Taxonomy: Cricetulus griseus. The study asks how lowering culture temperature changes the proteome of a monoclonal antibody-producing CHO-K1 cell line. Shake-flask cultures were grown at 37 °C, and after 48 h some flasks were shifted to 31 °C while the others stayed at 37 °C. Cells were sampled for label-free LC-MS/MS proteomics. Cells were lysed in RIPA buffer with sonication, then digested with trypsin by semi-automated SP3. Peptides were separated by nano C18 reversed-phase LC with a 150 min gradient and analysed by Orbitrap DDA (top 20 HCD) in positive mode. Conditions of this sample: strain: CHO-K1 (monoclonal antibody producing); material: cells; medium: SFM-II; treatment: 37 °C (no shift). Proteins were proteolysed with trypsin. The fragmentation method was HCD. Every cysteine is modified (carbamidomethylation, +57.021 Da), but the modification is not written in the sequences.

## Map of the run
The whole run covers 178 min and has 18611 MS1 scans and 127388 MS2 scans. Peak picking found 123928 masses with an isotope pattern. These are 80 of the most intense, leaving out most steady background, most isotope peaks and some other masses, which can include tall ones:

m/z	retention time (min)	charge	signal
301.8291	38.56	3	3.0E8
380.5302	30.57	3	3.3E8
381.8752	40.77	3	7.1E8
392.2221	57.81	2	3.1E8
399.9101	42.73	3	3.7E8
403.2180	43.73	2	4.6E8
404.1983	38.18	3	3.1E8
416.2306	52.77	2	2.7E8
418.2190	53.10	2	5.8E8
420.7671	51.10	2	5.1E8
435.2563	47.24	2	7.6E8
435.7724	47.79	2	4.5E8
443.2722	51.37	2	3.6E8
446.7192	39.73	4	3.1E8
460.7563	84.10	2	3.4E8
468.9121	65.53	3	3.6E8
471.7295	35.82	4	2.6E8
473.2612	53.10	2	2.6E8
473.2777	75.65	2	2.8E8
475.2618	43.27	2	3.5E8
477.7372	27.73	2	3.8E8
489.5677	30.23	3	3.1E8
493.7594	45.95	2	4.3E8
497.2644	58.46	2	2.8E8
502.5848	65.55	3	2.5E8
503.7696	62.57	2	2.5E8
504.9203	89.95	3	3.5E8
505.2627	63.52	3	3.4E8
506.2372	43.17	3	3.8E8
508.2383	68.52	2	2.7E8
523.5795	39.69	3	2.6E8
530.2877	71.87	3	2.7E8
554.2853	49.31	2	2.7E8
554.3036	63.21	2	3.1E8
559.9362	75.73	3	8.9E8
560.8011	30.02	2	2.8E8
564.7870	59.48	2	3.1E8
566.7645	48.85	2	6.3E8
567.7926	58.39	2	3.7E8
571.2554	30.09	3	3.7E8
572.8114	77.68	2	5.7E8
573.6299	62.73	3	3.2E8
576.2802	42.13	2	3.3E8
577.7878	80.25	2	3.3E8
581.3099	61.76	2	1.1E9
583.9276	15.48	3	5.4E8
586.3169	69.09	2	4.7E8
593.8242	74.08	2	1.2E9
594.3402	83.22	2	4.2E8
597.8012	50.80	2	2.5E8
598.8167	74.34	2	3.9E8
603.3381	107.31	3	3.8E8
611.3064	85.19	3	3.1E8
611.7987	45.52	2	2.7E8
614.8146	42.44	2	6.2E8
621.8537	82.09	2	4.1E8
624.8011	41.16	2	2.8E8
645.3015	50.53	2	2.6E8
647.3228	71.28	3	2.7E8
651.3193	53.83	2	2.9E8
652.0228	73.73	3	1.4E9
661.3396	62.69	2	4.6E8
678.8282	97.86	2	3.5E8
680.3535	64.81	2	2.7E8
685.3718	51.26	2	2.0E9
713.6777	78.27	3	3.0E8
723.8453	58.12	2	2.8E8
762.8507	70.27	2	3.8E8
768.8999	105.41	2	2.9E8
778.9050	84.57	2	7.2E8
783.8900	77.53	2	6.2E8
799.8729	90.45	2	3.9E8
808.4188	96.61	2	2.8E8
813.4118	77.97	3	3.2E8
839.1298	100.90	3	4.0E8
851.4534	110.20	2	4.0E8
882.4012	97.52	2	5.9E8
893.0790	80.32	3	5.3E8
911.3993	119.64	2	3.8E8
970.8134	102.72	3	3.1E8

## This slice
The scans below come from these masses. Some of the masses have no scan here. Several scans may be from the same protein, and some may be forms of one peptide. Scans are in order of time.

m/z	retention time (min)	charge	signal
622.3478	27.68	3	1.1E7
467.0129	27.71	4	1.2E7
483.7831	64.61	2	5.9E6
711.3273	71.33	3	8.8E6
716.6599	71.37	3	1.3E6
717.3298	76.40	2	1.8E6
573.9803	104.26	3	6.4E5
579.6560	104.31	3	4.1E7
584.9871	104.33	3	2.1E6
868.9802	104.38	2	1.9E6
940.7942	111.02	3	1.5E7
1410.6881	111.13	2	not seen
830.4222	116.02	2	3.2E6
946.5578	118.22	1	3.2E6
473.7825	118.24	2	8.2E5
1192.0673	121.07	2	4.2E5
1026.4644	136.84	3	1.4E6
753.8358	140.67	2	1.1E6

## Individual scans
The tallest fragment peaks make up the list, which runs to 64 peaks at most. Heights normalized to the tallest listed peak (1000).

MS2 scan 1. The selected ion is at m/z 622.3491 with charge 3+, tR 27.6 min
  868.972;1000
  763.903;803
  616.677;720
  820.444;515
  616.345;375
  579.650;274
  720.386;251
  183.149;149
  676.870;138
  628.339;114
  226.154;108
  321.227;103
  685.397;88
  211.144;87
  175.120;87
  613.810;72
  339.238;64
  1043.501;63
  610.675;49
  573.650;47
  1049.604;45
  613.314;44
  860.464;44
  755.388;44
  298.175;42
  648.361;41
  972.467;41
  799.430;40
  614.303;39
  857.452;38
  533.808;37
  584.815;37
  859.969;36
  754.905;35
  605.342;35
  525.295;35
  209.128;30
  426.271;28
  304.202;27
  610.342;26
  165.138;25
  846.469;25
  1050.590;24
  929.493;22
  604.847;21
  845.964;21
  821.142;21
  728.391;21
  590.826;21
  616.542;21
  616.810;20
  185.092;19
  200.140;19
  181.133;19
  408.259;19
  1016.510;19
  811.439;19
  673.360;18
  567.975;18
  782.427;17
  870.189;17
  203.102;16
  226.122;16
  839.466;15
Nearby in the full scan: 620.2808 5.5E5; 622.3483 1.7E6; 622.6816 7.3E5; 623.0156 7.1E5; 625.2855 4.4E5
Best match: KPLSSGSAAPQRPIATQR
Match probability: 0.99
Source protein: Microtubule-associated protein RP/EB family member 1 (Mapre1, G3HE84)
Ions assigned: 868.972 (y17++), 763.903 (y15++), 616.677 (prec-NH3+++), 820.444 (y16++), 616.345 (prec-H2O+++), 579.650 (y17+++), 720.386 (y14++), 183.149 (PL-CO internal), 676.870 (y13++), 226.154 (b2), 321.227 (b3-H2O), 685.397 (y6), 211.144 (PL internal), 175.120 (y1), 339.238 (b3), 860.464 (y17-NH3++), 755.388 (y15-NH3++), 298.175 (PLS internal), 648.361 (y12++), 799.430 (b9), 533.808 (y9++), 859.969 (y17-H2O++), 754.905 (y15-H2O++), 525.295 (y9-NH3++), 209.128 (b2-NH3), 426.271 (b4), 846.469 (b17++ isotope), 604.847 (y11++), 845.964 (b17++), 728.391 (b8), 590.826 (b12++), 408.259 (b4-H2O), 811.439 (y16-H2O++)

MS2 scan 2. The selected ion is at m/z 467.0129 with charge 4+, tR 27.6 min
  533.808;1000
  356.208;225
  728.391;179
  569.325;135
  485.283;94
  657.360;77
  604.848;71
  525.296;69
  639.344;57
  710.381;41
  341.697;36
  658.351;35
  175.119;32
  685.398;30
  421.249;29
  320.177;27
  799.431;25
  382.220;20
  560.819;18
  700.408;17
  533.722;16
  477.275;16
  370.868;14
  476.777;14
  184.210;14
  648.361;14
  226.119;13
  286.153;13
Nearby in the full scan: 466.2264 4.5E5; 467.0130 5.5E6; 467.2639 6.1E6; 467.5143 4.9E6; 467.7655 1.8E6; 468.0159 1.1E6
The same neutral mass as scan 1, at another charge and at about the same time. The peaks in common include that scan's b8, b9, y1, y6, y9++, y11++ and y12++.
Best match: KPLSSGSAAPQRPIATQR
Match probability: 0.99
Source protein: Microtubule-associated protein RP/EB family member 1 (Mapre1, G3HE84)
Ions assigned: 533.808 (y9++), 356.208 (y9+++), 728.391 (b8), 569.325 (y10++), 485.283 (y8++), 657.360 (b7), 604.848 (y11++), 525.296 (y9-NH3++), 639.344 (b13++), 710.381 (b8-H2O), 175.119 (y1), 685.398 (y6), 421.249 (y7++), 320.177 (b7-H2O++), 799.431 (b9), 382.220 (PQR internal), 560.819 (y10-NH3++), 648.361 (y12++), 226.119 (PQ internal), 286.153 (y2-NH3)

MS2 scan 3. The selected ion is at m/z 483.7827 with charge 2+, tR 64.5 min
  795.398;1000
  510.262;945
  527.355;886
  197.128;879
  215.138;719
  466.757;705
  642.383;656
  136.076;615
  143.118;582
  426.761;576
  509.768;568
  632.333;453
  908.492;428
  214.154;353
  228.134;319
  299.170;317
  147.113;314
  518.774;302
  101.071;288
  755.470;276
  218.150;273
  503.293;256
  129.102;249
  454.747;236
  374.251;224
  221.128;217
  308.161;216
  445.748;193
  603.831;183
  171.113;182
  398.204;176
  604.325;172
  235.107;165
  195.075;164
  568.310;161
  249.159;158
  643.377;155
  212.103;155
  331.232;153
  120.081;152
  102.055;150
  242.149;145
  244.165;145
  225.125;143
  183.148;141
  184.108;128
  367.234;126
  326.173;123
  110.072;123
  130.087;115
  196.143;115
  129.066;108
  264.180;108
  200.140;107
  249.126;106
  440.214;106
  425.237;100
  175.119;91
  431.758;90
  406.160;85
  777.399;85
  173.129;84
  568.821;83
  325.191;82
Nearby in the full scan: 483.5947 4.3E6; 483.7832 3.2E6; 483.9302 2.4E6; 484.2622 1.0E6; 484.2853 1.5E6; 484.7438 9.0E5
Best match: NPLDPVLAK
Match probability: 0.99
Source protein: Leucine-rich repeat-containing protein 59 (Lrrc59, A0A3L7HDV9)
Ions assigned: 527.355 (y5), 642.383 (y6), 426.761 (y8++), 147.113 (y1), 755.470 (y7), 218.150 (y2), 129.102 (y1-H2O), 308.161 (b3-NH3), 195.075 (b2-NH3), 212.103 (b2), 331.232 (y3), 184.108 (a2), 326.173 (PLD internal), 130.087 (y1-NH3), 264.180 (y5++), 200.140 (y2-H2O), 440.214 (b4), 425.237 (LDPV internal), 325.191 (b3)

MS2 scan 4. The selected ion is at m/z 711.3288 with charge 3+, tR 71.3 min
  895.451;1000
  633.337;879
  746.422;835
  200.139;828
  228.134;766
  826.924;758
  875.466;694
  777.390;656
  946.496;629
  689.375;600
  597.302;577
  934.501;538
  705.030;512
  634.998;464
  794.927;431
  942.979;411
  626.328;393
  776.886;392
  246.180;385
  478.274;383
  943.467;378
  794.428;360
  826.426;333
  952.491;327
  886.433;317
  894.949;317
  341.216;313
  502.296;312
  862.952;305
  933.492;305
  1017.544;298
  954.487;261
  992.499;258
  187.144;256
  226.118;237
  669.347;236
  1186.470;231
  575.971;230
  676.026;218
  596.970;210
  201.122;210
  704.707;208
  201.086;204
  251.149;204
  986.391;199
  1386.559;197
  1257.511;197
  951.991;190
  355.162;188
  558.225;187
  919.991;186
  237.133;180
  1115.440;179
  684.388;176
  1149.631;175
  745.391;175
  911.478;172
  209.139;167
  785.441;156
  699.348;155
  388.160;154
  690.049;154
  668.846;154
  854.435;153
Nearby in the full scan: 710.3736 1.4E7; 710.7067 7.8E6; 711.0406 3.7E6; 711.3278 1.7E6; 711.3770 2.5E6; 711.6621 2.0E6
Best match: KNPGMGNGDDEAAELMQQVK
Match probability: 0.90
Source protein: Microtubule-associated protein RP/EB family member 1 (Mapre1, G3HE84)
Ions assigned: 633.337 (y5), 746.422 (y6), 875.466 (y7), 946.496 (y8), 246.180 (y2), 502.296 (y4), 1017.544 (y9), 226.118 (b2-NH3), 1186.470 (b12), 986.391 (b10), 1386.559 (b14), 1257.511 (b13), 558.225 (b11++), 1115.440 (b11)

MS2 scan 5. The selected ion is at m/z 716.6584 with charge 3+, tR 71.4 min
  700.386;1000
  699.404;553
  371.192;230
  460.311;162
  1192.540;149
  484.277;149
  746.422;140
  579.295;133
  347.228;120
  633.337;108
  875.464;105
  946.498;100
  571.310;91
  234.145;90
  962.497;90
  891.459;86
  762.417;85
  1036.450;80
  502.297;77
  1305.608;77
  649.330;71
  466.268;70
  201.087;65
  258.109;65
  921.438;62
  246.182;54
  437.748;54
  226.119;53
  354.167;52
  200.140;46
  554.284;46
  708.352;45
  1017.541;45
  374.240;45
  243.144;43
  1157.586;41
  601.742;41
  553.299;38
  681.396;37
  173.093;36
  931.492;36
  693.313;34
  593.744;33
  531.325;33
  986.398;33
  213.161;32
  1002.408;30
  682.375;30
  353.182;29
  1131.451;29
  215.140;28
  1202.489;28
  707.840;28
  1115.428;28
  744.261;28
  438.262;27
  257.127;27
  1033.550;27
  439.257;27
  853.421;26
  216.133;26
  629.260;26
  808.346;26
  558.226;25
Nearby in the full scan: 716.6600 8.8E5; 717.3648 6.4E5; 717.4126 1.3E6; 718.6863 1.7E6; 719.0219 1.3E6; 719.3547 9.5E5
Against scan 4, this peptide measures about 15.99 Da heavier. The peaks in common include scan 4's b10, b11, b11++, y2 and y4. Moved by the same mass: that scan's y5 to 649.330, y6 to 762.417, y7 to 891.459, y8 to 962.497, y9 to 1033.550.
Best match: KNPGMGNGDDEAAELM[Oxidation]QQVK
Match probability: 0.70
Close rivals: KNPGM[Oxidation]GNGDDEAAELMQQVK (0.20)
Source protein: Microtubule-associated protein RP/EB family member 1 (Mapre1, G3HE84)
Ions assigned (top candidate): 962.497 (y8), 891.459 (y7), 762.417 (y6), 502.297 (y4), 649.330 (y5), 246.182 (y2), 226.119 (b2-NH3), 374.240 (y3), 243.144 (b2), 593.744 (b12++), 986.398 (b10), 1115.428 (b11), 1033.550 (y9), 629.260 (b13++), 558.226 (b11++)

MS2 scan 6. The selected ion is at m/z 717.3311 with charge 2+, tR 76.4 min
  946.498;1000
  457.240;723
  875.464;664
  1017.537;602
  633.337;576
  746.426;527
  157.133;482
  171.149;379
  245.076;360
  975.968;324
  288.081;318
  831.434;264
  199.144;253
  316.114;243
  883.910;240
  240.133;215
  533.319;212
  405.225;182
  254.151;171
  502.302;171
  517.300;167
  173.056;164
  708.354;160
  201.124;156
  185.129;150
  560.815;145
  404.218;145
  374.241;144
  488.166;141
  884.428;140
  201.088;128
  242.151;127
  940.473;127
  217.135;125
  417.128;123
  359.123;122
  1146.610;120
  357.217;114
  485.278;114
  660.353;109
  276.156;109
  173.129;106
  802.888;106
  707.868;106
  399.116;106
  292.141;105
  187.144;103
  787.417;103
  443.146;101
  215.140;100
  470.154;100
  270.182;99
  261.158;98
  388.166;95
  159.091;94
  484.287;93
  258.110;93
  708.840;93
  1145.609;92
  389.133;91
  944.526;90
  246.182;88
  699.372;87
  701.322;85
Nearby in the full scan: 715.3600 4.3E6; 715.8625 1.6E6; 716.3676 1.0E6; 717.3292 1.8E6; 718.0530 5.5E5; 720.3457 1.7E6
Against scan 4, the neutral mass is about 698.32 Da lighter. Recurring here: that scan's y2, y4, y5, y6, y7, y8 and y9. Moved by the same mass: scan 4's b10 to 288.081 (b3 here), b11 to 417.128 (b4 here).
Best match: GDDEAAELMQQVK
Match probability: 0.99
Source protein: Microtubule-associated protein RP/EB family member 1 (Mapre1, G3HE84)
Ions assigned: 946.498 (y8), 875.464 (y7), 1017.537 (y9), 633.337 (y5), 746.426 (y6), 288.081 (b3), 316.114 (DEA internal), 502.302 (y4), 173.056 (b2), 374.241 (y3), 488.166 (b5), 417.128 (b4), 357.217 (y3-NH3), 485.278 (y4-NH3), 399.116 (b4-H2O), 470.154 (b5-H2O), 388.166 (MQQ internal), 484.287 (y4-H2O), 389.133 (a4), 246.182 (y2)

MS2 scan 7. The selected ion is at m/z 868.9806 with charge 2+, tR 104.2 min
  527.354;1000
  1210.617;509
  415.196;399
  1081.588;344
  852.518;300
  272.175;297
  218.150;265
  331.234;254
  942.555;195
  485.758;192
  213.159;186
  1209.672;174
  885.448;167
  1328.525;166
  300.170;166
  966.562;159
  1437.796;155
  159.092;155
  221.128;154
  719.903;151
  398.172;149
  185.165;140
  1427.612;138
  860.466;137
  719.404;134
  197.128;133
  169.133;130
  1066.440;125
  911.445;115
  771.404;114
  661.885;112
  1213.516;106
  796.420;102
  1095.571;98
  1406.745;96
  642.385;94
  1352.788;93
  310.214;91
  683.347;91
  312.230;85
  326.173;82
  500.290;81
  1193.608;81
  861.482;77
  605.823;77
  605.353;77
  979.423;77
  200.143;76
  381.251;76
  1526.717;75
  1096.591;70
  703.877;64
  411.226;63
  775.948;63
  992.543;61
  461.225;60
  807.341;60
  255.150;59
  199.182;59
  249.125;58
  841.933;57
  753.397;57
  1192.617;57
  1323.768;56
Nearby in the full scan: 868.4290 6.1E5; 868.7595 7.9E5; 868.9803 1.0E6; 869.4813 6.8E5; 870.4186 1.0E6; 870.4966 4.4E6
Compared with scan 3, the neutral mass is about 770.40 Da heavier. Shared peaks include scan 3's y2, y3, y5 and y6. Moved by the same mass: scan 3's b3 to 1095.571 (b9 here), b4 to 1210.617 (b10 here).
Best match: WLDLKDNPLDPVLAK
Match probability: 0.99
Source protein: Leucine-rich repeat-containing protein 59 (Lrrc59, A0A3L7HDV9)
Ions assigned: 527.354 (y5), 1210.617 (b10), 415.196 (b3), 1081.588 (y10), 852.518 (y8), 272.175 (a2), 218.150 (y2), 331.234 (y3), 1209.672 (y11), 885.448 (b7), 300.170 (b2), 966.562 (y9), 1437.796 (y13), 159.092 (immonium W), 719.903 (y13++ isotope), 860.466 (prec-NH3++), 719.404 (y13++), 197.128 (PV internal), 169.133 (PV-CO internal), 771.404 (b6), 661.885 (y12++), 1095.571 (b9), 1406.745 (b12), 642.385 (y6), 310.214 (PVL internal), 326.173 (PLD internal), 605.353 (y11++), 381.251 (PVLA internal), 703.877 (b12++), 775.948 (y14++), 753.397 (b6-H2O), 1192.617 (b10-H2O)
Probably mixed in: LVVVDFSATWCGPCK [z=2] - 213.159 (b2), 312.230 (b3), 1066.440 (y9), 1213.516 (y10), 1427.612 (y12)

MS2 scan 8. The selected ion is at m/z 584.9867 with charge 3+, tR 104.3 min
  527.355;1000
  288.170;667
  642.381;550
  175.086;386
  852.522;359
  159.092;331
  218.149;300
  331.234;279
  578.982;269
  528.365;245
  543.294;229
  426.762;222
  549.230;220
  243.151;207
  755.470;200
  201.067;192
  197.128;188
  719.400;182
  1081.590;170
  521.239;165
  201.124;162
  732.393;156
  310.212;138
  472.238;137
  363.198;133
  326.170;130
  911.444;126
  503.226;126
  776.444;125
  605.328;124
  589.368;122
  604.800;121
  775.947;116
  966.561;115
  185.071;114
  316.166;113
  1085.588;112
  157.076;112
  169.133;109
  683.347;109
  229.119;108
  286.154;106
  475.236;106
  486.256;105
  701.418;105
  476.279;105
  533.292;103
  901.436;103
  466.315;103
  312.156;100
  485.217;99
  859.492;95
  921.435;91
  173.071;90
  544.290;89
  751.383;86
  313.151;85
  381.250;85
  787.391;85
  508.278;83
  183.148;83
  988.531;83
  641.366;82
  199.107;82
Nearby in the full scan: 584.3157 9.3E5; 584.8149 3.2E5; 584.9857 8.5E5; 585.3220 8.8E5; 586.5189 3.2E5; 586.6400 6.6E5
Compared with scan 7, the neutral mass is about 15.99 Da heavier. Shared peaks include that scan's y3, y5, y6, y8, y9, y10, y13++ and y14++. Shifted by that mass: that scan's b2 to 316.166, b6 to 787.391, b7 to 901.436.
Best match: W[Oxidation]LDLKDNPLDPVLAK
Match probability: 0.90
Source protein: Leucine-rich repeat-containing protein 59 (Lrrc59, A0A3L7HDV9)
Ions assigned: 527.355 (y5), 288.170 (a2), 642.381 (y6), 175.086 (a1), 852.522 (y8), 159.092 (immonium W), 218.149 (y2), 331.234 (y3), 578.982 (prec-H2O+++), 426.762 (y8++), 755.470 (y7), 197.128 (PV internal), 719.400 (y13++), 1081.590 (y10), 201.124 (y2-NH3), 310.212 (PVL internal), 472.238 (DLKD internal), 326.170 (PLD internal), 776.444 (y14++ isotope), 604.800 (b10-H2O++), 775.947 (y14++), 966.561 (y9), 316.166 (b2), 169.133 (PV-CO internal), 229.119 (LD internal), 901.436 (b7), 312.156 (DPV internal), 381.250 (PVLA internal), 787.391 (b6)

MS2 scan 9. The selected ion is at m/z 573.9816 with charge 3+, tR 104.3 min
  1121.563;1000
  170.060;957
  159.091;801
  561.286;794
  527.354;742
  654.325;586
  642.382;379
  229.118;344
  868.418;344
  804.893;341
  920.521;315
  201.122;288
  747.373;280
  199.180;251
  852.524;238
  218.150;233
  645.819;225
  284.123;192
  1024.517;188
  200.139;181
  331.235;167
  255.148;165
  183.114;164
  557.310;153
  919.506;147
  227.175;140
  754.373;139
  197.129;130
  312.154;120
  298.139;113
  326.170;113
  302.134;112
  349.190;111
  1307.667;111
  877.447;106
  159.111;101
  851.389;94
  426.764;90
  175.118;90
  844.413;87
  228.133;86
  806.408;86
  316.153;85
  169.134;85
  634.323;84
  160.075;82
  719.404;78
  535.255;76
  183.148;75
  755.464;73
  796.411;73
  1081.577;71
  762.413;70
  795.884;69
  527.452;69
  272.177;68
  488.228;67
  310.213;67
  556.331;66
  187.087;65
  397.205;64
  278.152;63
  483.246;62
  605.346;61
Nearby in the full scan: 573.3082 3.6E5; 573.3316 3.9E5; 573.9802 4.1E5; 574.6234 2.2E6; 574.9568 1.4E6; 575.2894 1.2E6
Best match: no peptide assigned

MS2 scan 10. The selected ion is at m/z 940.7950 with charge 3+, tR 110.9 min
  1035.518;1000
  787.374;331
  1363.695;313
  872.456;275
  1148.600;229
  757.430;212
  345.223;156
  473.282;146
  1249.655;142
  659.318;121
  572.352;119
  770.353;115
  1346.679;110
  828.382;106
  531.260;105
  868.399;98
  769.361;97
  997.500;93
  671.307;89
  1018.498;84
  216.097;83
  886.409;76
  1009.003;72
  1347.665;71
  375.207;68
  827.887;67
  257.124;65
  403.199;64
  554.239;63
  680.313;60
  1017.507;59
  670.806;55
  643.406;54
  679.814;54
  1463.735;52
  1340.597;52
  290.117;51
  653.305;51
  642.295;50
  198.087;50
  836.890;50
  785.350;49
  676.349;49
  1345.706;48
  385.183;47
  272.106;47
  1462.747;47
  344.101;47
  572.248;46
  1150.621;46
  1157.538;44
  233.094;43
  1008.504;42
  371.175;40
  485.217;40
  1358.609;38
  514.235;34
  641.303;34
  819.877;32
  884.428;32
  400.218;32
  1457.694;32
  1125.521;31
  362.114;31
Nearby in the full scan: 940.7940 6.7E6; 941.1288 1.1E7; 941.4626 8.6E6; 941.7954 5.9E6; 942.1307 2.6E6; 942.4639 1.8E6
Best match: MTGLQQQPLCNSVNTIYDNAVQGLR
Match probability: 0.99
Source protein: Leucine-rich repeat-containing protein 59 (Lrrc59, A0A3L7HDV9)
Ions assigned: 1035.518 (y9), 787.374 (b7), 1363.695 (y12), 872.456 (y8), 1148.600 (y10), 757.430 (y7), 345.223 (y3), 473.282 (y4), 1249.655 (y11), 659.318 (b6), 572.352 (y5), 770.353 (b7-NH3), 1346.679 (y12-NH3), 531.260 (b5), 769.361 (b7-H2O), 997.500 (b9), 1018.498 (y9-NH3), 216.097 (NT internal), 1009.003 (y18-NH3++), 375.207 (a4), 257.124 (QQ internal), 403.199 (b4), 1017.507 (y18++), 1340.597 (b12-H2O), 290.117 (b3), 642.295 (b6-NH3), 198.087 (NT-H2O internal), 385.183 (QQQ internal), 272.106 (b3-H2O), 1462.747 (y13), 344.101 (CNS-H2O internal), 572.248 (PLCNS internal), 1157.538 (b10), 233.094 (b2), 1008.504 (y18-H2O++), 371.175 (PLC internal), 485.217 (PLCN internal), 1358.609 (b12), 514.235 (b5-NH3), 641.303 (b6-H2O), 884.428 (b8), 400.218 (TGLQ internal), 1457.694 (b13), 362.114 (CNS internal)

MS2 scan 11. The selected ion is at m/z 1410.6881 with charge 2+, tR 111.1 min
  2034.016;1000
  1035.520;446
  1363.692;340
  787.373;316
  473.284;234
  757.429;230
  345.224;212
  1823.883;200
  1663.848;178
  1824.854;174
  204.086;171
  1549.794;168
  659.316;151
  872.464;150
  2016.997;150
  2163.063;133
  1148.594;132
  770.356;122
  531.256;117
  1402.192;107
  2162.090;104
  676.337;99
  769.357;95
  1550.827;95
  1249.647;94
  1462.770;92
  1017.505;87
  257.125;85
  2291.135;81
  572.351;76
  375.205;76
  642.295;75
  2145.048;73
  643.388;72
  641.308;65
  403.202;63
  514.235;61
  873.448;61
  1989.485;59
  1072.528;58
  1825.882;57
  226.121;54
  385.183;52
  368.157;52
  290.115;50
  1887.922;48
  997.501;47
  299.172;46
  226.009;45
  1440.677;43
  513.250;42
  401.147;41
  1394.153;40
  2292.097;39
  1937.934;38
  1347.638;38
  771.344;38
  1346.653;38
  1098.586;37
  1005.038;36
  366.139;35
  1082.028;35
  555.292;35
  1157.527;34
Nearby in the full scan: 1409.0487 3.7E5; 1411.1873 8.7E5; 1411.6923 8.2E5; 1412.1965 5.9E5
The same neutral mass as scan 10, in a different charge state and at about the same time. Shared peaks include that scan's y7, y8, y9, y10, y11, y12, y13 and y18++.
Best match: MTGLQQQPLCNSVNTIYDNAVQGLR
Match probability: 0.99
Source protein: Leucine-rich repeat-containing protein 59 (Lrrc59, A0A3L7HDV9)
Ions assigned: 2034.016 (y18), 1035.520 (y9), 1363.692 (y12), 787.373 (b7), 473.284 (y4), 757.429 (y7), 345.224 (y3), 1823.883 (y16), 1663.848 (y15), 1549.794 (y14), 659.316 (b6), 872.464 (y8), 2016.997 (y18-NH3), 1148.594 (y10), 770.356 (b7-NH3), 531.256 (b5), 1402.192 (prec-NH3++), 2162.090 (y19), 769.357 (b7-H2O), 1249.647 (y11), 1462.770 (y13), 1017.505 (y18++), 257.125 (QQ internal), 572.351 (y5), 375.205 (a4), 642.295 (b6-NH3), 2145.048 (y19-NH3), 643.388 (y6), 641.308 (b6-H2O), 403.202 (b4), 514.235 (b5-NH3), 1072.528 (y19-H2O++), 385.183 (b4-H2O), 290.115 (b3), 997.501 (b9), 299.172 (GLQ internal), 1440.677 (b13-NH3), 513.250 (b5-H2O), 1346.653 (y12-NH3), 1157.527 (b10)

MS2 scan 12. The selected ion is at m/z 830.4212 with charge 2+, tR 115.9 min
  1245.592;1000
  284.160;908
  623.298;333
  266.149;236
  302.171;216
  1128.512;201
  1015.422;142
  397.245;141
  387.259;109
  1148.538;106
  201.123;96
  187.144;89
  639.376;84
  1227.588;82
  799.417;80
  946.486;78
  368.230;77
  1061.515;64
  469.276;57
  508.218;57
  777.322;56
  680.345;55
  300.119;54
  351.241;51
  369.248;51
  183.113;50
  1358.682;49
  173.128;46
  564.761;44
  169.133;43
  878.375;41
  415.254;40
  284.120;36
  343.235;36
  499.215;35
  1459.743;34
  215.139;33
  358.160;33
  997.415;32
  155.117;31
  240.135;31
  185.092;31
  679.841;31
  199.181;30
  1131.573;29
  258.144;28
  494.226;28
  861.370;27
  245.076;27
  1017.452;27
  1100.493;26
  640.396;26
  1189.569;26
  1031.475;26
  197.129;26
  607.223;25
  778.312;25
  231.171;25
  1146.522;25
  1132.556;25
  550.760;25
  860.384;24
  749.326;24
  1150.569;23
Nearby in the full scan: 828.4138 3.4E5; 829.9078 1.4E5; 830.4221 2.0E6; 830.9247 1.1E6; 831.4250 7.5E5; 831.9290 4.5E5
Best match: LSTLPSDFCGLTHLV
Match probability: 0.99
Source protein: Leucine-rich repeat-containing protein 59 (Lrrc59, A0A3L7HDV9)
Ions assigned: 1245.592 (y11), 284.160 (b3-H2O), 623.298 (y11++), 302.171 (b3), 397.245 (b4-H2O), 387.259 (a4), 1148.538 (y10), 201.123 (b2), 187.144 (TL-CO internal), 639.376 (y6), 1227.588 (y11-H2O), 799.417 (y7), 946.486 (y8), 368.230 (y3), 1061.515 (y9), 469.276 (y4), 300.119 (PSD internal), 183.113 (b2-H2O), 1358.682 (y12), 173.128 (a2), 415.254 (b4), 1459.743 (y13), 215.139 (TL internal), 185.092 (PS internal), 679.841 (y12++), 197.129 (TL-H2O internal), 231.171 (y2)

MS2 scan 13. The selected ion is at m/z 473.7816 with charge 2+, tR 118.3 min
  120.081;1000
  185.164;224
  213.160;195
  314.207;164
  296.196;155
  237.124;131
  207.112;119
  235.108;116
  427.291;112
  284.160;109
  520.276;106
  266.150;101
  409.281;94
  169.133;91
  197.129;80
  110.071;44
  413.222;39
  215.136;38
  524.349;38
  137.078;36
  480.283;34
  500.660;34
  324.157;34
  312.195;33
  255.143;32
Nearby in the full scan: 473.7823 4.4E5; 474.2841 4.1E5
Best match: LVTLPVSFA
Match probability: 0.99
Source protein: Leucine-rich repeat-containing protein 59 (Lrrc59, A0A3L7HDV9)
Ions assigned: 120.081 (immonium F), 185.164 (a2), 213.160 (b2), 314.207 (b3), 296.196 (b3-H2O), 237.124 (y2), 207.112 (SF-CO internal), 235.108 (SF internal), 427.291 (b4), 284.160 (PVS internal), 520.276 (y5), 266.150 (PVS-H2O internal), 409.281 (b4-H2O), 169.133 (PV-CO internal), 197.129 (PV internal), 524.349 (b5), 324.157 (y3)

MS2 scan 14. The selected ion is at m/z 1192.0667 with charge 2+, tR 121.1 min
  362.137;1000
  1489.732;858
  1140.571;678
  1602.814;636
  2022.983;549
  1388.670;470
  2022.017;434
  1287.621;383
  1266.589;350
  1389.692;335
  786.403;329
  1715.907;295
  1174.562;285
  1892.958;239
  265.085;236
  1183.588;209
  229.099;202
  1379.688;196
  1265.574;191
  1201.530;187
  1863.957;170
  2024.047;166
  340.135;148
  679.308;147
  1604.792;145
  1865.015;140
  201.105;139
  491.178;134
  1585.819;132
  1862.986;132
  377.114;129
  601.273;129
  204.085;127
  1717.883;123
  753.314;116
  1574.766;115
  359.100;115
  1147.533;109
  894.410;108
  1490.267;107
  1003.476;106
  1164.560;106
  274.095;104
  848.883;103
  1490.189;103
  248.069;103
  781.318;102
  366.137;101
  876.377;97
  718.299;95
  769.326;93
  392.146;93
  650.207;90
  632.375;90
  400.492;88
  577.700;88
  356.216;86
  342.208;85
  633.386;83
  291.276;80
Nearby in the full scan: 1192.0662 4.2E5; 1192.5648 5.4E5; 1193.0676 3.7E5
Best match: CSEGSFLLTTFPRPVTVEPMD
Match probability: 0.99
Source protein: Non-POU domain-containing octamer-binding protein (Nono, A0A8C2L8F1)
Ions assigned: 362.137 (y3), 1489.732 (y13), 1140.571 (y10), 1602.814 (y14), 1388.670 (y12), 2022.017 (b18), 1287.621 (y11), 1715.907 (y15), 1892.958 (b17), 265.085 (y2), 229.099 (PM internal), 201.105 (PM-CO internal), 491.178 (y4), 1862.986 (y16), 377.114 (b3), 359.100 (b3-H2O), 894.410 (b8), 248.069 (b2), 781.318 (b7), 876.377 (b8-H2O)

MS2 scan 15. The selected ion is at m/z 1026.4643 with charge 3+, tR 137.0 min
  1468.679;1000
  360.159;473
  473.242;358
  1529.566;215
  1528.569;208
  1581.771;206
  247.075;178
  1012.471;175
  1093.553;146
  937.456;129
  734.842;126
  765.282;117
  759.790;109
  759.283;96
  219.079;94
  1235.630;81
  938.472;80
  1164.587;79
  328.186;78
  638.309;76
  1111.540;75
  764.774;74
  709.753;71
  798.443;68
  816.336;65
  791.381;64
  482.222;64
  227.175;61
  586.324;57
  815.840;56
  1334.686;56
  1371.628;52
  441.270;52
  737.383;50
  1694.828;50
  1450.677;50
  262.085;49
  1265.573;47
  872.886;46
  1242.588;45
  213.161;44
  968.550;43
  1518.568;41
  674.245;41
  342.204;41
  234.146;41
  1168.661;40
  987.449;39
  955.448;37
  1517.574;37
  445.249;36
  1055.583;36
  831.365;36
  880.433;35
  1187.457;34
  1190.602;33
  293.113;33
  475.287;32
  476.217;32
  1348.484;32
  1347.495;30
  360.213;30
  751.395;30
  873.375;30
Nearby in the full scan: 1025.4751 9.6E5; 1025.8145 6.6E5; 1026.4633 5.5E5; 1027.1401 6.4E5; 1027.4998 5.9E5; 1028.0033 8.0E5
Best match: IVDILYATDEGFVIPDEGGPQEEQEEY + a sodium ion in place of a proton (+21.982 Da) (site open)
Match probability: 0.40
Close rivals: something unlisted (0.60)
Source protein: Microtubule-associated protein RP/EB family member 1 (Mapre1, G3HE84), if the peptide is right
Ions assigned: 1529.566 (y13 isotope), 1528.569 (y13), 328.186 (b3), 441.270 (b4), 213.161 (b2), 1187.457 (y10), 1190.602 (b11), 293.113 (y2-H2O)

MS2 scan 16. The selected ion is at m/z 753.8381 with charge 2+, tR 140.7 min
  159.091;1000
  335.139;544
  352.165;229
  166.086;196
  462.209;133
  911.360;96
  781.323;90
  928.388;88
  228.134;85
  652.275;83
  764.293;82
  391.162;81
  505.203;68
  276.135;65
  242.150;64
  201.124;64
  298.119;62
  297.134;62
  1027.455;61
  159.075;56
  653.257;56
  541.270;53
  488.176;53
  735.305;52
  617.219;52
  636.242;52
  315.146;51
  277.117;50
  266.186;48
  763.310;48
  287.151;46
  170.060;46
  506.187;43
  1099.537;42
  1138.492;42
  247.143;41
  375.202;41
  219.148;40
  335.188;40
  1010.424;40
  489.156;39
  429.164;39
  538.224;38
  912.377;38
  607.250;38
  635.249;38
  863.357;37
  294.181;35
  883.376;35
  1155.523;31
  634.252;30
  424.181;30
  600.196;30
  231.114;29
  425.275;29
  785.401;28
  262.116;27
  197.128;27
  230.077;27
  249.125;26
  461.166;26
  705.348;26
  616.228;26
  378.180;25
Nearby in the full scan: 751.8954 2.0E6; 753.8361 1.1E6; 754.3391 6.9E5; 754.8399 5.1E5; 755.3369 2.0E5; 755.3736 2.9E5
Best match: FQDNFEFVQWF
Match probability: 0.99
Source protein: Microtubule-associated protein RP/EB family member 1 (Mapre1, G3HE84)
Ions assigned: 159.091 (immonium W), 352.165 (y2), 166.086 (y1), 911.360 (b7-NH3), 781.323 (b6), 928.388 (b7), 228.134 (VQ internal), 652.275 (b5), 764.293 (b6-NH3), 391.162 (b3), 505.203 (b4), 276.135 (b2), 1027.455 (b8), 488.176 (b4-NH3), 315.146 (QW internal), 277.117 (FE internal), 763.310 (b6-H2O), 287.151 (QW-CO internal), 506.187 (DNFE internal), 1138.492 (b9-NH3), 247.143 (FV internal), 375.202 (FVQ internal), 219.148 (FV-CO internal), 1010.424 (b8-NH3), 635.249 (b5-NH3), 1155.523 (b9), 634.252 (b5-H2O), 230.077 (DN internal), 249.125 (FE-CO internal)

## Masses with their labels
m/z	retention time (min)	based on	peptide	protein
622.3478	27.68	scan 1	KPLSSGSAAPQRPIATQR	Mapre1
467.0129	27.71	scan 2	KPLSSGSAAPQRPIATQR	Mapre1
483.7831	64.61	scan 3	NPLDPVLAK	Lrrc59
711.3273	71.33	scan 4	KNPGMGNGDDEAAELMQQVK	Mapre1
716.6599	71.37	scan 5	KNPGMGNGDDEAAELM[Oxidation]QQVK (site uncertain)	Mapre1
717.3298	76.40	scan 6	GDDEAAELMQQVK	Mapre1
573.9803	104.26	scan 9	unknown	-
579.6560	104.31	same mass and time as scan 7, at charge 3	WLDLKDNPLDPVLAK	Lrrc59
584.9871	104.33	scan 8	W[Oxidation]LDLKDNPLDPVLAK	Lrrc59
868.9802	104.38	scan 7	WLDLKDNPLDPVLAK	Lrrc59
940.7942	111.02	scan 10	MTGLQQQPLCNSVNTIYDNAVQGLR	Lrrc59
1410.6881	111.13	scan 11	MTGLQQQPLCNSVNTIYDNAVQGLR	Lrrc59
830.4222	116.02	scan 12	LSTLPSDFCGLTHLV	Lrrc59
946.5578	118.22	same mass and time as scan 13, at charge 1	LVTLPVSFA	Lrrc59
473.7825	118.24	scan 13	LVTLPVSFA	Lrrc59
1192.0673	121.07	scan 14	CSEGSFLLTTFPRPVTVEPMD	Nono
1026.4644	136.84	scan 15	IVDILYATDEGFVIPDEGGPQEEQEEY, carrying a sodium ion in place of a proton (+21.982 Da) at an undetermined site (only a guess)	Mapre1, if the peptide is right
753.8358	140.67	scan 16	FQDNFEFVQWF	Mapre1

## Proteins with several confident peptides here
- Scans 1, 2, 4, 5, 6 and 16: 4 peptides of Microtubule-associated protein RP/EB family member 1 (Mapre1, G3HE84). These scans cover residues 101-111, 151-168 and 182-201 of its 268 residues. Scan 15 may belong here too.
- Scans 3, 7, 8, 10, 11, 12 and 13: 5 peptides of Leucine-rich repeat-containing protein 59 (Lrrc59, A0A3L7HDV9). These scans cover residues 51-65, 97-105, 112-126 and 268-292 of its 307 residues.